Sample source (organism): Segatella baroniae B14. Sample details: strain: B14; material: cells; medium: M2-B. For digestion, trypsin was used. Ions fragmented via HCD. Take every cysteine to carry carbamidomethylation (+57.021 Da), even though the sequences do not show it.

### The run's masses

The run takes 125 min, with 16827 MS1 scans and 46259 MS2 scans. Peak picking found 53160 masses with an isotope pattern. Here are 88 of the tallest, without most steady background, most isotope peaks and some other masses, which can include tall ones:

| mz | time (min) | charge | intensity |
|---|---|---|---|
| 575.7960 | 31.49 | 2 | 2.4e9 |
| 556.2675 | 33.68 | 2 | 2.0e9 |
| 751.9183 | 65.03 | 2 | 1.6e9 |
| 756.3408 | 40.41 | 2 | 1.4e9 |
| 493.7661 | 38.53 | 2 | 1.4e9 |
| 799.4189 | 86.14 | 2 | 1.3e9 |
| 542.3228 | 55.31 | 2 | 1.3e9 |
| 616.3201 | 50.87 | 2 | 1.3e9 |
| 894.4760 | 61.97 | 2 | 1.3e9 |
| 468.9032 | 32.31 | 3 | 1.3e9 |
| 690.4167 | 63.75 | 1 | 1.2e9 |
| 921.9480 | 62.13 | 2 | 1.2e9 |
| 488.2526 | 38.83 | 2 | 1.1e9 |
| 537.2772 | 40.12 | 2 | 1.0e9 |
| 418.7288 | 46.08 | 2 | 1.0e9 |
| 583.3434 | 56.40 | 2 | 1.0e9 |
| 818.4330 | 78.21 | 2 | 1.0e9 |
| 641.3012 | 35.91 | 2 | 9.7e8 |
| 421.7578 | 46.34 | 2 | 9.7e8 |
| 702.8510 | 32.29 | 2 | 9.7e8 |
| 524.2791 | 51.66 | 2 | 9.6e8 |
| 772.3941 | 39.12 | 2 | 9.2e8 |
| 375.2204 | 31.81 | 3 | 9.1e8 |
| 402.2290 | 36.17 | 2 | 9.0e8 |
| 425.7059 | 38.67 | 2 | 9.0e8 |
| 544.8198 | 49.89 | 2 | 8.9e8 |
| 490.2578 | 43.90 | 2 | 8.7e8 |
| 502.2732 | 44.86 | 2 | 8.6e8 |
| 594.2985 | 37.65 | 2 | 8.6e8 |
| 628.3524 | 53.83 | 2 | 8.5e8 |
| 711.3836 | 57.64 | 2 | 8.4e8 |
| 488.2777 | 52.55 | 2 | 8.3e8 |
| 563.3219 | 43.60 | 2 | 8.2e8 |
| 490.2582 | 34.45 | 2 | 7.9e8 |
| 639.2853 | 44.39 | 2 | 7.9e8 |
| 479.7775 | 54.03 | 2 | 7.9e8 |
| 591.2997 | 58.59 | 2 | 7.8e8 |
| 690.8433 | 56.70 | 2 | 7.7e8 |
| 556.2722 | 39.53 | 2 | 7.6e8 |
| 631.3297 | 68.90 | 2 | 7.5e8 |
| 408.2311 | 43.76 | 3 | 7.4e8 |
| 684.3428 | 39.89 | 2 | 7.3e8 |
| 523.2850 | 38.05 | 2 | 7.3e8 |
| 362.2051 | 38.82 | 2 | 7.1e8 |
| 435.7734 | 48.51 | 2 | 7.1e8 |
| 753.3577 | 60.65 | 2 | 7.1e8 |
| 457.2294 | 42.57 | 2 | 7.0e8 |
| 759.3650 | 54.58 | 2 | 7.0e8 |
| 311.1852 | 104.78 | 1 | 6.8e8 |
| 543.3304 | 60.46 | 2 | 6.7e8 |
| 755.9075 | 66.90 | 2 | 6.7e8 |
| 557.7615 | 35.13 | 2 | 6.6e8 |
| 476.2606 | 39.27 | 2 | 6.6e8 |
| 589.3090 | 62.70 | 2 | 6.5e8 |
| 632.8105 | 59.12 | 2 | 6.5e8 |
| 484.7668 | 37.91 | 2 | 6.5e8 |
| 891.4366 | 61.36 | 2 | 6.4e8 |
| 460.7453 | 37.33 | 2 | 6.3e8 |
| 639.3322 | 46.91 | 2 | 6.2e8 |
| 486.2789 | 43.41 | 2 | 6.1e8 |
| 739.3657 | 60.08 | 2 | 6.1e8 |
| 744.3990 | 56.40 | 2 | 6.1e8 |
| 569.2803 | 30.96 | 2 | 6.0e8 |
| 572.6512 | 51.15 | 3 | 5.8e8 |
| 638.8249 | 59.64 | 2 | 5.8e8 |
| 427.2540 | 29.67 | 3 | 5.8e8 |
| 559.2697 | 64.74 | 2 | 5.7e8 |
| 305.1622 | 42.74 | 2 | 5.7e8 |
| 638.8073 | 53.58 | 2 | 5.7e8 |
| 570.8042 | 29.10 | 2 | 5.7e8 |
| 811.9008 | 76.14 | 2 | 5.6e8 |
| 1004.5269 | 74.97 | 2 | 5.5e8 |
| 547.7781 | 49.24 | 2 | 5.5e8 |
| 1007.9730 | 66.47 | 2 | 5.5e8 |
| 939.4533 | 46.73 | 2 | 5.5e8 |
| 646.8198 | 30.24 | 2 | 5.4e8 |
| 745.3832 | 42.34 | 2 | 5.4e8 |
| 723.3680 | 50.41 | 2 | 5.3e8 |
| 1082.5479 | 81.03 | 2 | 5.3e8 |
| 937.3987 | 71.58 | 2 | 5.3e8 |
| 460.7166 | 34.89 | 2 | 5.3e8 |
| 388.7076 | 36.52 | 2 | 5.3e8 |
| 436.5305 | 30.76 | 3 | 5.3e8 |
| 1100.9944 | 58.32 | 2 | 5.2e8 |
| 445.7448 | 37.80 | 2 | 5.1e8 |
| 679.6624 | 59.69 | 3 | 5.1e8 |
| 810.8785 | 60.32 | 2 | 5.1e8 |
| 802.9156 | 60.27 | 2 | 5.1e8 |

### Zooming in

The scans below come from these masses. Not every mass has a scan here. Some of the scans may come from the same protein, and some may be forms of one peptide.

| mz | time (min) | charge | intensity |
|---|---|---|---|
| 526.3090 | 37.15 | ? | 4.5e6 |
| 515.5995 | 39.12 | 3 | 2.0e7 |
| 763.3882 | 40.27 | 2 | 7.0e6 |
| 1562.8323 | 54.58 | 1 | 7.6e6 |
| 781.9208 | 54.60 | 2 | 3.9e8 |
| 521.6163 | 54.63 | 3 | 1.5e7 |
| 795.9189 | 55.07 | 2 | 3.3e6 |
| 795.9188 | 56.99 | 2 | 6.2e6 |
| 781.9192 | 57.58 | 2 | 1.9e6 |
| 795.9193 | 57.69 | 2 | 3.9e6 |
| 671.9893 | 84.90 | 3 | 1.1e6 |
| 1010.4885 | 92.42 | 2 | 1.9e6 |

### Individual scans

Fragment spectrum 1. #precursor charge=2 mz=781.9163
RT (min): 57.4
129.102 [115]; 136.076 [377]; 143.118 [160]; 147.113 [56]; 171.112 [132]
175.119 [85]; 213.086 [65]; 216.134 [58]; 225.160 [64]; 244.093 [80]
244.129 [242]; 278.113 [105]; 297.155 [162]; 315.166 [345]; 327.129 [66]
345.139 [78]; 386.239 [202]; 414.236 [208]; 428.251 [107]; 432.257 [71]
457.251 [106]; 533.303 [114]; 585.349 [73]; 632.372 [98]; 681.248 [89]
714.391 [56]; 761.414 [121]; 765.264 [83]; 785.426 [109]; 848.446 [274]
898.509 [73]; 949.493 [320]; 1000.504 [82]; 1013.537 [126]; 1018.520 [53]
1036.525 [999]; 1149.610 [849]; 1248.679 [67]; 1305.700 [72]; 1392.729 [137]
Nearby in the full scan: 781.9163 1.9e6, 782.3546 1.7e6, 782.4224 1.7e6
Possible identities:
1) AVSGVISTSEVTGVTR [0.90]
Source protein: Putative lipoprotein (PBR_1964, D8DWD4, Segatella baroniae)
Assigned peaks:
129.102 [115] ?; 136.076 [377] ?; 143.118 [160] a2; 147.113 [56] ?; 171.112 [132] b2
175.119 [85] y1; 213.086 [65] ?; 216.134 [58] ?; 225.160 [64] ?; 244.093 [80] ?
244.129 [242] internal VSG; 278.113 [105] ?; 297.155 [162] b4-H2O; 315.166 [345] b4; 327.129 [66] ?
345.139 [78] ?; 386.239 [202] a5; 414.236 [208] b5; 428.251 [107] ?; 432.257 [71] y4
457.251 [106] ?; 533.303 [114] y5; 585.349 [73] ?; 632.372 [98] y6; 681.248 [89] ?
714.391 [56] ?; 761.414 [121] y7; 765.264 [83] ?; 785.426 [109] ?; 848.446 [274] y8
898.509 [73] ?; 949.493 [320] y9; 1000.504 [82] ?; 1013.537 [126] ?; 1018.520 [53] y10-H2O
1036.525 [999] y10; 1149.610 [849] y11; 1248.679 [67] y12; 1305.700 [72] y13; 1392.729 [137] y14

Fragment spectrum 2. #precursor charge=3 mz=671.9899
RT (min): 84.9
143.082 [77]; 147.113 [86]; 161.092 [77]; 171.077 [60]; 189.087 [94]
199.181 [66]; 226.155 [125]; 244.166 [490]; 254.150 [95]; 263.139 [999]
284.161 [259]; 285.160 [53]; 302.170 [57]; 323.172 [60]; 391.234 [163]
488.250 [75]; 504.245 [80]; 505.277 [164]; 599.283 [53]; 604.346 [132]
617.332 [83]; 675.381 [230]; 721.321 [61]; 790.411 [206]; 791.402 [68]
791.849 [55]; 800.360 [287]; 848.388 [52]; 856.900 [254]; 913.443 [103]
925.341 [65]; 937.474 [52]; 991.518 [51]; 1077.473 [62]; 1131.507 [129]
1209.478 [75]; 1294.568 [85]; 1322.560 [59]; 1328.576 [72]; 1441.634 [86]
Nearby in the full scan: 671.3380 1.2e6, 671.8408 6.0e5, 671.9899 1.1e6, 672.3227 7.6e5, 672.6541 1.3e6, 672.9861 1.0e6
Possible identities:
1) STILGTFYGDFDAVNFPK plus a sodium ion in place of a proton (+21.982 Da), site not determined [0.90]
Source protein: Putative lipoprotein (PBR_1964, D8DWD4, Segatella baroniae)
Assigned peaks:
143.082 [77] ?; 147.113 [86] y1; 161.092 [77] a2; 171.077 [60] b2-H2O; 189.087 [94] b2
199.181 [66] ?; 226.155 [125] y2-H2O; 244.166 [490] y2; 254.150 [95] ?; 263.139 [999] ?
284.161 [259] b3-H2O; 285.160 [53] ?; 302.170 [57] b3; 323.172 [60] ?; 391.234 [163] y3
488.250 [75] y4-NH3; 504.245 [80] ?; 505.277 [164] y4; 599.283 [53] ?; 604.346 [132] y5
617.332 [83] ?; 675.381 [230] y6; 721.321 [61] y12^2; 790.411 [206] y7; 791.402 [68] ?
791.849 [55] y14-NH3^2; 800.360 [287] y14^2; 848.388 [52] y15-NH3^2; 856.900 [254] y15^2; 913.443 [103] y16^2
925.341 [65] ?; 937.474 [52] y8; 991.518 [51] ?; 1077.473 [62] ?; 1131.507 [129] y10
1209.478 [75] ?; 1294.568 [85] y11; 1322.560 [59] ?; 1328.576 [72] ?; 1441.634 [86] y12

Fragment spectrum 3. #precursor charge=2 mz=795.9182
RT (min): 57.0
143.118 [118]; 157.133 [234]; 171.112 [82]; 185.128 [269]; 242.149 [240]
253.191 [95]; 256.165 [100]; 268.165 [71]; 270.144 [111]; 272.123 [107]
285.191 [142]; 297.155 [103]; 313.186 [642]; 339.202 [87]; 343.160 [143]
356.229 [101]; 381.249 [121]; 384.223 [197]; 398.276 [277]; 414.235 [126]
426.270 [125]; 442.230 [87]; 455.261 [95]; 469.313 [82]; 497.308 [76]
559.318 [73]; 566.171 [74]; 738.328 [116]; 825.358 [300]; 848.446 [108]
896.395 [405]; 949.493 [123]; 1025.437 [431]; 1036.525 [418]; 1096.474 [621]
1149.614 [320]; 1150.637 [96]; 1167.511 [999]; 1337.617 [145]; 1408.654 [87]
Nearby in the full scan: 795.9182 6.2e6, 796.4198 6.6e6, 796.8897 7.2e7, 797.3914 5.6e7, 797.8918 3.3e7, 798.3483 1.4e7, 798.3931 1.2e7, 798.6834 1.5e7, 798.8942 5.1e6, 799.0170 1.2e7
Possible identities:
1) AVS[Formyl]GVISTSEVTGVTR [0.35]
Source protein: Putative lipoprotein (PBR_1964, D8DWD4, Segatella baroniae), if the peptide is right
Assigned peaks:
143.118 [118] a2; 157.133 [234] ?; 171.112 [82] b2; 185.128 [269] ?; 242.149 [240] ?
253.191 [95] ?; 256.165 [100] ?; 268.165 [71] ?; 270.144 [111] ?; 272.123 [107] ?
285.191 [142] ?; 297.155 [103] ?; 313.186 [642] ?; 339.202 [87] ?; 343.160 [143] b4
356.229 [101] ?; 381.249 [121] ?; 384.223 [197] ?; 398.276 [277] ?; 414.235 [126] a5
426.270 [125] ?; 442.230 [87] b5; 455.261 [95] ?; 469.313 [82] ?; 497.308 [76] ?
559.318 [73] ?; 566.171 [74] ?; 738.328 [116] ?; 825.358 [300] ?; 848.446 [108] y8
896.395 [405] ?; 949.493 [123] y9; 1025.437 [431] ?; 1036.525 [418] y10; 1096.474 [621] ?
1149.614 [320] y11; 1150.637 [96] ?; 1167.511 [999] ?; 1337.617 [145] ?; 1408.654 [87] ?

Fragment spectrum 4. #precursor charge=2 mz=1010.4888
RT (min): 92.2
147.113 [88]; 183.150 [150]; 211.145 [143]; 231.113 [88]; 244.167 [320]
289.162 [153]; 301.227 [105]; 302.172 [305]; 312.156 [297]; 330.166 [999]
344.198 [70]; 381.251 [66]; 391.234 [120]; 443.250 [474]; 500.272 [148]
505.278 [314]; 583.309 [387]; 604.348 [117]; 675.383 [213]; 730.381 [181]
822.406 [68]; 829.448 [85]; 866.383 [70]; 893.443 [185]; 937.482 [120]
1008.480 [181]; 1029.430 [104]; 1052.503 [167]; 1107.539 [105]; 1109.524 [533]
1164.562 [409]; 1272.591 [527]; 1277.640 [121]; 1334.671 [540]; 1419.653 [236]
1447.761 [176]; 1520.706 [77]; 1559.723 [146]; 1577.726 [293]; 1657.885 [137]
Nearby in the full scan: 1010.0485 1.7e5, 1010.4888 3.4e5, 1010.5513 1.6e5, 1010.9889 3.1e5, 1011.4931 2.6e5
Relative to scan 2, this peptide measures about 6.02 Da heavier. The peaks in common include that scan's y1, y2, y3, y4, y5, y6 and y8.
Possible identities:
1) [Formyl]-STILGTFYGDFDAVNFPK [0.60]
2) S[Formyl]TILGTFYGDFDAVNFPK [0.20]
3) ST[Formyl]ILGTFYGDFDAVNFPK [0.10]
Source protein: Putative lipoprotein (PBR_1964, D8DWD4, Segatella baroniae)
Assigned peaks (best match):
147.113 [88] y1; 183.150 [150] ?; 211.145 [143] ?; 231.113 [88] ?; 244.167 [320] y2
289.162 [153] ?; 301.227 [105] ?; 302.172 [305] a3; 312.156 [297] b3-H2O; 330.166 [999] b3
344.198 [70] ?; 381.251 [66] ?; 391.234 [120] y3; 443.250 [474] b4; 500.272 [148] b5
505.278 [314] y4; 583.309 [387] b6-H2O; 604.348 [117] y5; 675.383 [213] y6; 730.381 [181] b7-H2O
822.406 [68] ?; 829.448 [85] ?; 866.383 [70] ?; 893.443 [185] b8-H2O; 937.482 [120] y8
1008.480 [181] ?; 1029.430 [104] ?; 1052.503 [167] y9; 1107.539 [105] ?; 1109.524 [533] y10
1164.562 [409] ?; 1272.591 [527] y11; 1277.640 [121] ?; 1334.671 [540] ?; 1419.653 [236] y12
1447.761 [176] ?; 1520.706 [77] y13; 1559.723 [146] y14-H2O; 1577.726 [293] y14; 1657.885 [137] ?

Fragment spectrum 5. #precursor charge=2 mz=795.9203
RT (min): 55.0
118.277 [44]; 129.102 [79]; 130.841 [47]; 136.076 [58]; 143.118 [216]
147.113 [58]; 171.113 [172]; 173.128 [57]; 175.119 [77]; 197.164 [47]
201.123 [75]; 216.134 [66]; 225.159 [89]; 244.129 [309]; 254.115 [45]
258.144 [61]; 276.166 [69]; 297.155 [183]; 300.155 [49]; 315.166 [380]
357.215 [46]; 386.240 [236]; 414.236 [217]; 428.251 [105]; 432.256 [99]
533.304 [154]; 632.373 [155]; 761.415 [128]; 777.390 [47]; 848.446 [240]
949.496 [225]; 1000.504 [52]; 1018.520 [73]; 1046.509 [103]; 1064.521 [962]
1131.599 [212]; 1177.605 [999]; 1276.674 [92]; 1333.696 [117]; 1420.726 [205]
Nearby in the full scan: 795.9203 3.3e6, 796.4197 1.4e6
Relative to scan 1, this peptide measures about 28.01 Da heavier. Shared peaks include scan 1's b5, y1, y4, y5, y6, y7, y8 and y9. Shifted by that mass: that scan's y10 to 1064.521, y11 to 1177.605, y12 to 1276.674, y13 to 1333.696, y14 to 1420.726.
Possible identities:
1) AVSGVIS[Formyl]TSEVTGVTR [0.90]
Source protein: Putative lipoprotein (PBR_1964, D8DWD4, Segatella baroniae)
Assigned peaks:
118.277 [44] ?; 129.102 [79] ?; 130.841 [47] ?; 136.076 [58] ?; 143.118 [216] a2
147.113 [58] ?; 171.113 [172] b2; 173.128 [57] internal VT-CO; 175.119 [77] y1; 197.164 [47] ?
201.123 [75] internal VT; 216.134 [66] ?; 225.159 [89] ?; 244.129 [309] internal VSG; 254.115 [45] ?
258.144 [61] b3; 276.166 [69] y2; 297.155 [183] b4-H2O; 300.155 [49] ?; 315.166 [380] b4
357.215 [46] internal SGVI; 386.240 [236] a5; 414.236 [217] b5; 428.251 [105] ?; 432.256 [99] y4
533.304 [154] y5; 632.373 [155] y6; 761.415 [128] y7; 777.390 [47] ?; 848.446 [240] y8
949.496 [225] y9; 1000.504 [52] ?; 1018.520 [73] ?; 1046.509 [103] y10-H2O; 1064.521 [962] y10
1131.599 [212] ?; 1177.605 [999] y11; 1276.674 [92] y12; 1333.696 [117] y13; 1420.726 [205] y14

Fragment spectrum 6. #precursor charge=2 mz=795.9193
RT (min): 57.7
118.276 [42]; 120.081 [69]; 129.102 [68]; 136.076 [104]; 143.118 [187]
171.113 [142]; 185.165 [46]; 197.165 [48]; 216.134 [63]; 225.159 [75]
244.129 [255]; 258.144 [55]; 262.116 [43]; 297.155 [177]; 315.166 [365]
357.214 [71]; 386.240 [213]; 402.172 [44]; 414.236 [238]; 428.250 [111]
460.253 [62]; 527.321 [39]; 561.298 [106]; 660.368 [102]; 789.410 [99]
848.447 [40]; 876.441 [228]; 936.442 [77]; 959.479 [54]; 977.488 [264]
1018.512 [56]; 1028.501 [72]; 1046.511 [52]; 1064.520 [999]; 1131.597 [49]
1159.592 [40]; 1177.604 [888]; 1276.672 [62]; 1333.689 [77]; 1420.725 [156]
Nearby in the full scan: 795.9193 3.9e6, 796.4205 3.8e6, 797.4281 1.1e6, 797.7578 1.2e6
Same precursor as scan 5, but 3 min later. A modification may sit on another residue here, which would move the fragments between the two sites. The peaks in common include that scan's b3, b4, b5, y10, y11, y12, y13 and y14.
Possible identities:
1) AVSGVISTSEVTGVT[Formyl]R [0.85]
Source protein: Putative lipoprotein (PBR_1964, D8DWD4, Segatella baroniae)
Assigned peaks:
118.276 [42] ?; 120.081 [69] ?; 129.102 [68] ?; 136.076 [104] ?; 143.118 [187] a2
171.113 [142] b2; 185.165 [46] ?; 197.165 [48] ?; 216.134 [63] ?; 225.159 [75] ?
244.129 [255] internal VSG; 258.144 [55] b3; 262.116 [43] ?; 297.155 [177] b4-H2O; 315.166 [365] b4
357.214 [71] internal SGVI; 386.240 [213] a5; 402.172 [44] ?; 414.236 [238] b5; 428.250 [111] ?
460.253 [62] y4; 527.321 [39] b6; 561.298 [106] y5; 660.368 [102] y6; 789.410 [99] y7
848.447 [40] ?; 876.441 [228] y8; 936.442 [77] ?; 959.479 [54] y9-H2O; 977.488 [264] y9
1018.512 [56] ?; 1028.501 [72] ?; 1046.511 [52] y10-H2O; 1064.520 [999] y10; 1131.597 [49] b12
1159.592 [40] y11-H2O; 1177.604 [888] y11; 1276.672 [62] y12; 1333.689 [77] y13; 1420.725 [156] y14

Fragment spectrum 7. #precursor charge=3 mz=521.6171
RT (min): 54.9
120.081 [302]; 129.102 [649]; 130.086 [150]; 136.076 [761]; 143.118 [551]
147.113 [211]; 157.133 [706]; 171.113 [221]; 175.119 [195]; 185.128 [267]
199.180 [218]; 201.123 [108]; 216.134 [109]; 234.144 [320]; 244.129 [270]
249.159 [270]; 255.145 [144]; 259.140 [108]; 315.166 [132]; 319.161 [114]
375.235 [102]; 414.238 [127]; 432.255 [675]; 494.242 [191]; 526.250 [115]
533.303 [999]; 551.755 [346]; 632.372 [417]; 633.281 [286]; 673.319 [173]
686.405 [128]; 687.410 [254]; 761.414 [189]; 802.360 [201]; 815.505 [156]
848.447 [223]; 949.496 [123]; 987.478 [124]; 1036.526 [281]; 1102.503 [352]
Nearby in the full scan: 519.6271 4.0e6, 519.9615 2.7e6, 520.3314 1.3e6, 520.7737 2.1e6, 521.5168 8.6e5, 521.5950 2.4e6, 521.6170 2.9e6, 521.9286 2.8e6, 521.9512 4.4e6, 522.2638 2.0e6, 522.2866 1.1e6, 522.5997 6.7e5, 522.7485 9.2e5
Same neutral mass as scan 1, in a different charge state, but 3 min earlier. Shared peaks include that scan's y1, y4, y5, y6, y7, y8, y9 and y10.
Possible identities:
1) AVSGVISTSEVTGVTR [0.99]
Source protein: Putative lipoprotein (PBR_1964, D8DWD4, Segatella baroniae)
Assigned peaks:
120.081 [302] ?; 129.102 [649] ?; 130.086 [150] ?; 136.076 [761] ?; 143.118 [551] a2
147.113 [211] ?; 157.133 [706] ?; 171.113 [221] b2; 175.119 [195] y1; 185.128 [267] ?
199.180 [218] ?; 201.123 [108] ?; 216.134 [109] ?; 234.144 [320] ?; 244.129 [270] internal VSG
249.159 [270] ?; 255.145 [144] ?; 259.140 [108] y2-NH3; 315.166 [132] b4; 319.161 [114] ?
375.235 [102] y3; 414.238 [127] b5; 432.255 [675] y4; 494.242 [191] ?; 526.250 [115] ?
533.303 [999] y5; 551.755 [346] ?; 632.372 [417] y6; 633.281 [286] ?; 673.319 [173] ?
686.405 [128] ?; 687.410 [254] ?; 761.414 [189] y7; 802.360 [201] ?; 815.505 [156] ?
848.447 [223] y8; 949.496 [123] y9; 987.478 [124] ?; 1036.526 [281] y10; 1102.503 [352] ?

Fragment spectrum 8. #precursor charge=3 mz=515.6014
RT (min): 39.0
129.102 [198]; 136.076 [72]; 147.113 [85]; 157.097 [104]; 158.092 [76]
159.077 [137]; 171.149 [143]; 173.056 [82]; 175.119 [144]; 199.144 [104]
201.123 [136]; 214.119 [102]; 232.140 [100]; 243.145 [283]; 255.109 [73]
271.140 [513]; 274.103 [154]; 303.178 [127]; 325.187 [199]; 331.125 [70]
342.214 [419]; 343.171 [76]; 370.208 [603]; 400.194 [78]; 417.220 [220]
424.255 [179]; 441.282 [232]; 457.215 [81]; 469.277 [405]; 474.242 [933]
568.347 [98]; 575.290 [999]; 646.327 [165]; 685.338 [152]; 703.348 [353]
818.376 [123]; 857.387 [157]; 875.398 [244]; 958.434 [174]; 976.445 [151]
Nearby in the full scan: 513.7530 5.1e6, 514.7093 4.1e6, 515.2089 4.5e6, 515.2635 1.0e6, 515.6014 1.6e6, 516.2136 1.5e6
Possible identities:
1) VGGGVVVTGDGATGNAGR via the M+1 peak [0.99]
Source protein: Putative lipoprotein (PBR_1964, D8DWD4, Segatella baroniae)
Assigned peaks:
129.102 [198] a2; 136.076 [72] ?; 147.113 [85] ?; 157.097 [104] b2; 158.092 [76] y1-NH3
159.077 [137] internal TG; 171.149 [143] internal VV-CO; 173.056 [82] internal GD; 175.119 [144] y1; 199.144 [104] internal VV
201.123 [136] internal VT; 214.119 [102] b3; 232.140 [100] y2; 243.145 [283] a4; 255.109 [73] ?
271.140 [513] b4; 274.103 [154] internal TGD; 303.178 [127] y3; 325.187 [199] ?; 331.125 [70] internal TGDG
342.214 [419] a5; 343.171 [76] y8-H2O^2; 370.208 [603] b5; 400.194 [78] y4-NH3; 417.220 [220] y4
424.255 [179] ?; 441.282 [232] a6; 457.215 [81] y5-NH3; 469.277 [405] b6; 474.242 [933] y5
568.347 [98] b7; 575.290 [999] y6; 646.327 [165] y7; 685.338 [152] y8-H2O; 703.348 [353] y8
818.376 [123] y9; 857.387 [157] y10-H2O; 875.398 [244] y10; 958.434 [174] y11-H2O; 976.445 [151] y11

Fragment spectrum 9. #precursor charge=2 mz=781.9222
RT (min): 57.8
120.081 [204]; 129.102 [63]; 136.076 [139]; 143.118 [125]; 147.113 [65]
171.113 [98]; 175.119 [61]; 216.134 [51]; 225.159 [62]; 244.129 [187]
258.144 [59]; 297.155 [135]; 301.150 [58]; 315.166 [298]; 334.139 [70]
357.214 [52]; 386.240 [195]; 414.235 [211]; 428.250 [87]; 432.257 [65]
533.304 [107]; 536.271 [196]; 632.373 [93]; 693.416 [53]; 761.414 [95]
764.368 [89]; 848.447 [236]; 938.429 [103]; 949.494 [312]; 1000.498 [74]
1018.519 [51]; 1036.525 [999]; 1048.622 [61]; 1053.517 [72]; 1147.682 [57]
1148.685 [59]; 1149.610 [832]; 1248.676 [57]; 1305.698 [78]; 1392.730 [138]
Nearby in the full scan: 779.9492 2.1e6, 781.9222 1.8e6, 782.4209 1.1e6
The same neutral mass as scan 7, in a different charge state, but 3 min later. Recurring here: scan 7's y1, y4, y5, y6, y7, y8, y9 and y10.
Possible identities:
1) AVSGVISTSEVTGVTR [0.99]
Source protein: Putative lipoprotein (PBR_1964, D8DWD4, Segatella baroniae)
Assigned peaks:
120.081 [204] ?; 129.102 [63] ?; 136.076 [139] ?; 143.118 [125] a2; 147.113 [65] ?
171.113 [98] b2; 175.119 [61] y1; 216.134 [51] ?; 225.159 [62] ?; 244.129 [187] internal VSG
258.144 [59] b3; 297.155 [135] b4-H2O; 301.150 [58] ?; 315.166 [298] b4; 334.139 [70] ?
357.214 [52] internal SGVI; 386.240 [195] a5; 414.235 [211] b5; 428.250 [87] ?; 432.257 [65] y4
533.304 [107] y5; 536.271 [196] ?; 632.373 [93] y6; 693.416 [53] ?; 761.414 [95] y7
764.368 [89] ?; 848.447 [236] y8; 938.429 [103] ?; 949.494 [312] y9; 1000.498 [74] ?
1018.519 [51] y10-H2O; 1036.525 [999] y10; 1048.622 [61] ?; 1053.517 [72] ?; 1147.682 [57] ?
1148.685 [59] ?; 1149.610 [832] y11; 1248.676 [57] y12; 1305.698 [78] y13; 1392.730 [138] y14

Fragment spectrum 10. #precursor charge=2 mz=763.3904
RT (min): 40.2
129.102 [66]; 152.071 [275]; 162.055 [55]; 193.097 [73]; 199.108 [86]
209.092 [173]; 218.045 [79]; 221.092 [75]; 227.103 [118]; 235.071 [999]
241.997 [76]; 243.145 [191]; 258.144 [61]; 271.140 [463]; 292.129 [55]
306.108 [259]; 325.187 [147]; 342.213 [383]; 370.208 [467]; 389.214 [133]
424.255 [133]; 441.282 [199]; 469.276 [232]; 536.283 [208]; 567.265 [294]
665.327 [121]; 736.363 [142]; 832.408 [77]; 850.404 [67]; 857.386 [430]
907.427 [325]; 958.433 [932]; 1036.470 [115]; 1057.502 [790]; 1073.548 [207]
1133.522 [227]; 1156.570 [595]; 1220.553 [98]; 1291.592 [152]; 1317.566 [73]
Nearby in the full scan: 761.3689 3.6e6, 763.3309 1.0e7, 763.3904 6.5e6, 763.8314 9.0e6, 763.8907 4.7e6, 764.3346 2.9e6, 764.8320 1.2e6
Possible identities:
1) VGGGVVVTGDGAT[Dehydrated]GNAGR [0.20]
2) VGGGVVVTGD[Dehydrated]GATGNAGR [0.15]
Source protein: Putative lipoprotein (PBR_1964, D8DWD4, Segatella baroniae), if the peptide is right
Assigned peaks (best match):
129.102 [66] a2; 152.071 [275] ?; 162.055 [55] ?; 193.097 [73] ?; 199.108 [86] ?
209.092 [173] ?; 218.045 [79] ?; 221.092 [75] ?; 227.103 [118] ?; 235.071 [999] ?
241.997 [76] ?; 243.145 [191] a4; 258.144 [61] internal VTG; 271.140 [463] b4; 292.129 [55] ?
306.108 [259] ?; 325.187 [147] ?; 342.213 [383] a5; 370.208 [467] b5; 389.214 [133] ?
424.255 [133] ?; 441.282 [199] a6; 469.276 [232] b6; 536.283 [208] ?; 567.265 [294] ?
665.327 [121] ?; 736.363 [142] ?; 832.408 [77] ?; 850.404 [67] ?; 857.386 [430] y10
907.427 [325] ?; 958.433 [932] y11; 1036.470 [115] ?; 1057.502 [790] y12; 1073.548 [207] ?
1133.522 [227] ?; 1156.570 [595] y13; 1220.553 [98] ?; 1291.592 [152] ?; 1317.566 [73] ?

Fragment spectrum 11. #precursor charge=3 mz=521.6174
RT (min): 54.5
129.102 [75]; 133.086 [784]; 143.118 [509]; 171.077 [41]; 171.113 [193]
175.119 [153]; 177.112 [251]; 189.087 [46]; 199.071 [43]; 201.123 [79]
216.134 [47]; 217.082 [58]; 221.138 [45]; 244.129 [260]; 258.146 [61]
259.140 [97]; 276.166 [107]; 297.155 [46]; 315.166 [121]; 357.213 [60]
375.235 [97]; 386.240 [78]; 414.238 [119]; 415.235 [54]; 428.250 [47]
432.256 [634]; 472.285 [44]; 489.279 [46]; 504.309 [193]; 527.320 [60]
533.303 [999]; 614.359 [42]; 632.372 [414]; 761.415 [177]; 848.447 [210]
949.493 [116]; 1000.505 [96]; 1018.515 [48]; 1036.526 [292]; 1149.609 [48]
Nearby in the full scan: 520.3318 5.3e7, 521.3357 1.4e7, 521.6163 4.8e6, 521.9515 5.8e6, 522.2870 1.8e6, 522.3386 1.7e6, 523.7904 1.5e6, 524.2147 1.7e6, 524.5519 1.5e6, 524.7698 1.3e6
Same neutral mass as scan 9, at another charge, but 3 min earlier. Shared peaks include that scan's y4, y5, y6, y7, y8, y9, y10 and y11.
Possible identities:
1) AVSGVISTSEVTGVTR [0.99]
Source protein: Putative lipoprotein (PBR_1964, D8DWD4, Segatella baroniae)
Assigned peaks:
129.102 [75] ?; 133.086 [784] ?; 143.118 [509] a2; 171.077 [41] internal ST-H2O; 171.113 [193] b2
175.119 [153] y1; 177.112 [251] ?; 189.087 [46] internal ST; 199.071 [43] internal SE-H2O; 201.123 [79] internal IS
216.134 [47] ?; 217.082 [58] internal SE; 221.138 [45] ?; 244.129 [260] internal VSG; 258.146 [61] b3
259.140 [97] y2-NH3; 276.166 [107] y2; 297.155 [46] b4-H2O; 315.166 [121] b4; 357.213 [60] internal SGVI
375.235 [97] y3; 386.240 [78] a5; 414.238 [119] b5; 415.235 [54] ?; 428.250 [47] ?
432.256 [634] y4; 472.285 [44] ?; 489.279 [46] ?; 504.309 [193] ?; 527.320 [60] b6
533.303 [999] y5; 614.359 [42] ?; 632.372 [414] y6; 761.415 [177] y7; 848.447 [210] y8
949.493 [116] y9; 1000.505 [96] ?; 1018.515 [48] y10-H2O; 1036.526 [292] y10; 1149.609 [48] y11

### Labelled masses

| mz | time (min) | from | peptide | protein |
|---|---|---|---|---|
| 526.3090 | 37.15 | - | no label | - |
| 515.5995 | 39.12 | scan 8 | VGGGVVVTGDGATGNAGR via the M+1 peak | Putative lipoprotein (D8DWD4) |
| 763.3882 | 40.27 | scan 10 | VGGGVVVTGDGAT[Dehydrated]GNAGR (only a guess) | Putative lipoprotein (D8DWD4), if the peptide is right |
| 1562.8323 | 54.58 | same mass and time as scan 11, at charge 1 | AVSGVISTSEVTGVTR | Putative lipoprotein (D8DWD4) |
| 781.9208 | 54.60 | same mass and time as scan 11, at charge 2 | AVSGVISTSEVTGVTR | Putative lipoprotein (D8DWD4) |
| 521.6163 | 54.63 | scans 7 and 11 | AVSGVISTSEVTGVTR | Putative lipoprotein (D8DWD4) |
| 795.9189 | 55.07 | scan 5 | AVSGVIS[Formyl]TSEVTGVTR | Putative lipoprotein (D8DWD4) |
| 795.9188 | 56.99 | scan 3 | AVS[Formyl]GVISTSEVTGVTR (only a guess) | Putative lipoprotein (D8DWD4), if the peptide is right |
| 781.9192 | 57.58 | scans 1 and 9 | AVSGVISTSEVTGVTR | Putative lipoprotein (D8DWD4) |
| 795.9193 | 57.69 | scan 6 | AVSGVISTSEVTGVT[Formyl]R | Putative lipoprotein (D8DWD4) |
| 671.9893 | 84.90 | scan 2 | STILGTFYGDFDAVNFPK, carrying a sodium ion in place of a proton (+21.982 Da) at an undetermined site | Putative lipoprotein (D8DWD4) |
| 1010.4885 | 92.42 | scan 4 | [Formyl]-STILGTFYGDFDAVNFPK (site uncertain) | Putative lipoprotein (D8DWD4) |

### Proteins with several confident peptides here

- Scans 1, 2, 4, 5, 6, 7, 8, 9 and 11: 3 peptides of Putative lipoprotein (PBR_1964, D8DWD4, Segatella baroniae). These scans cover residues 195-246 of its 637 residues. Scans 3 and 10 may belong here too.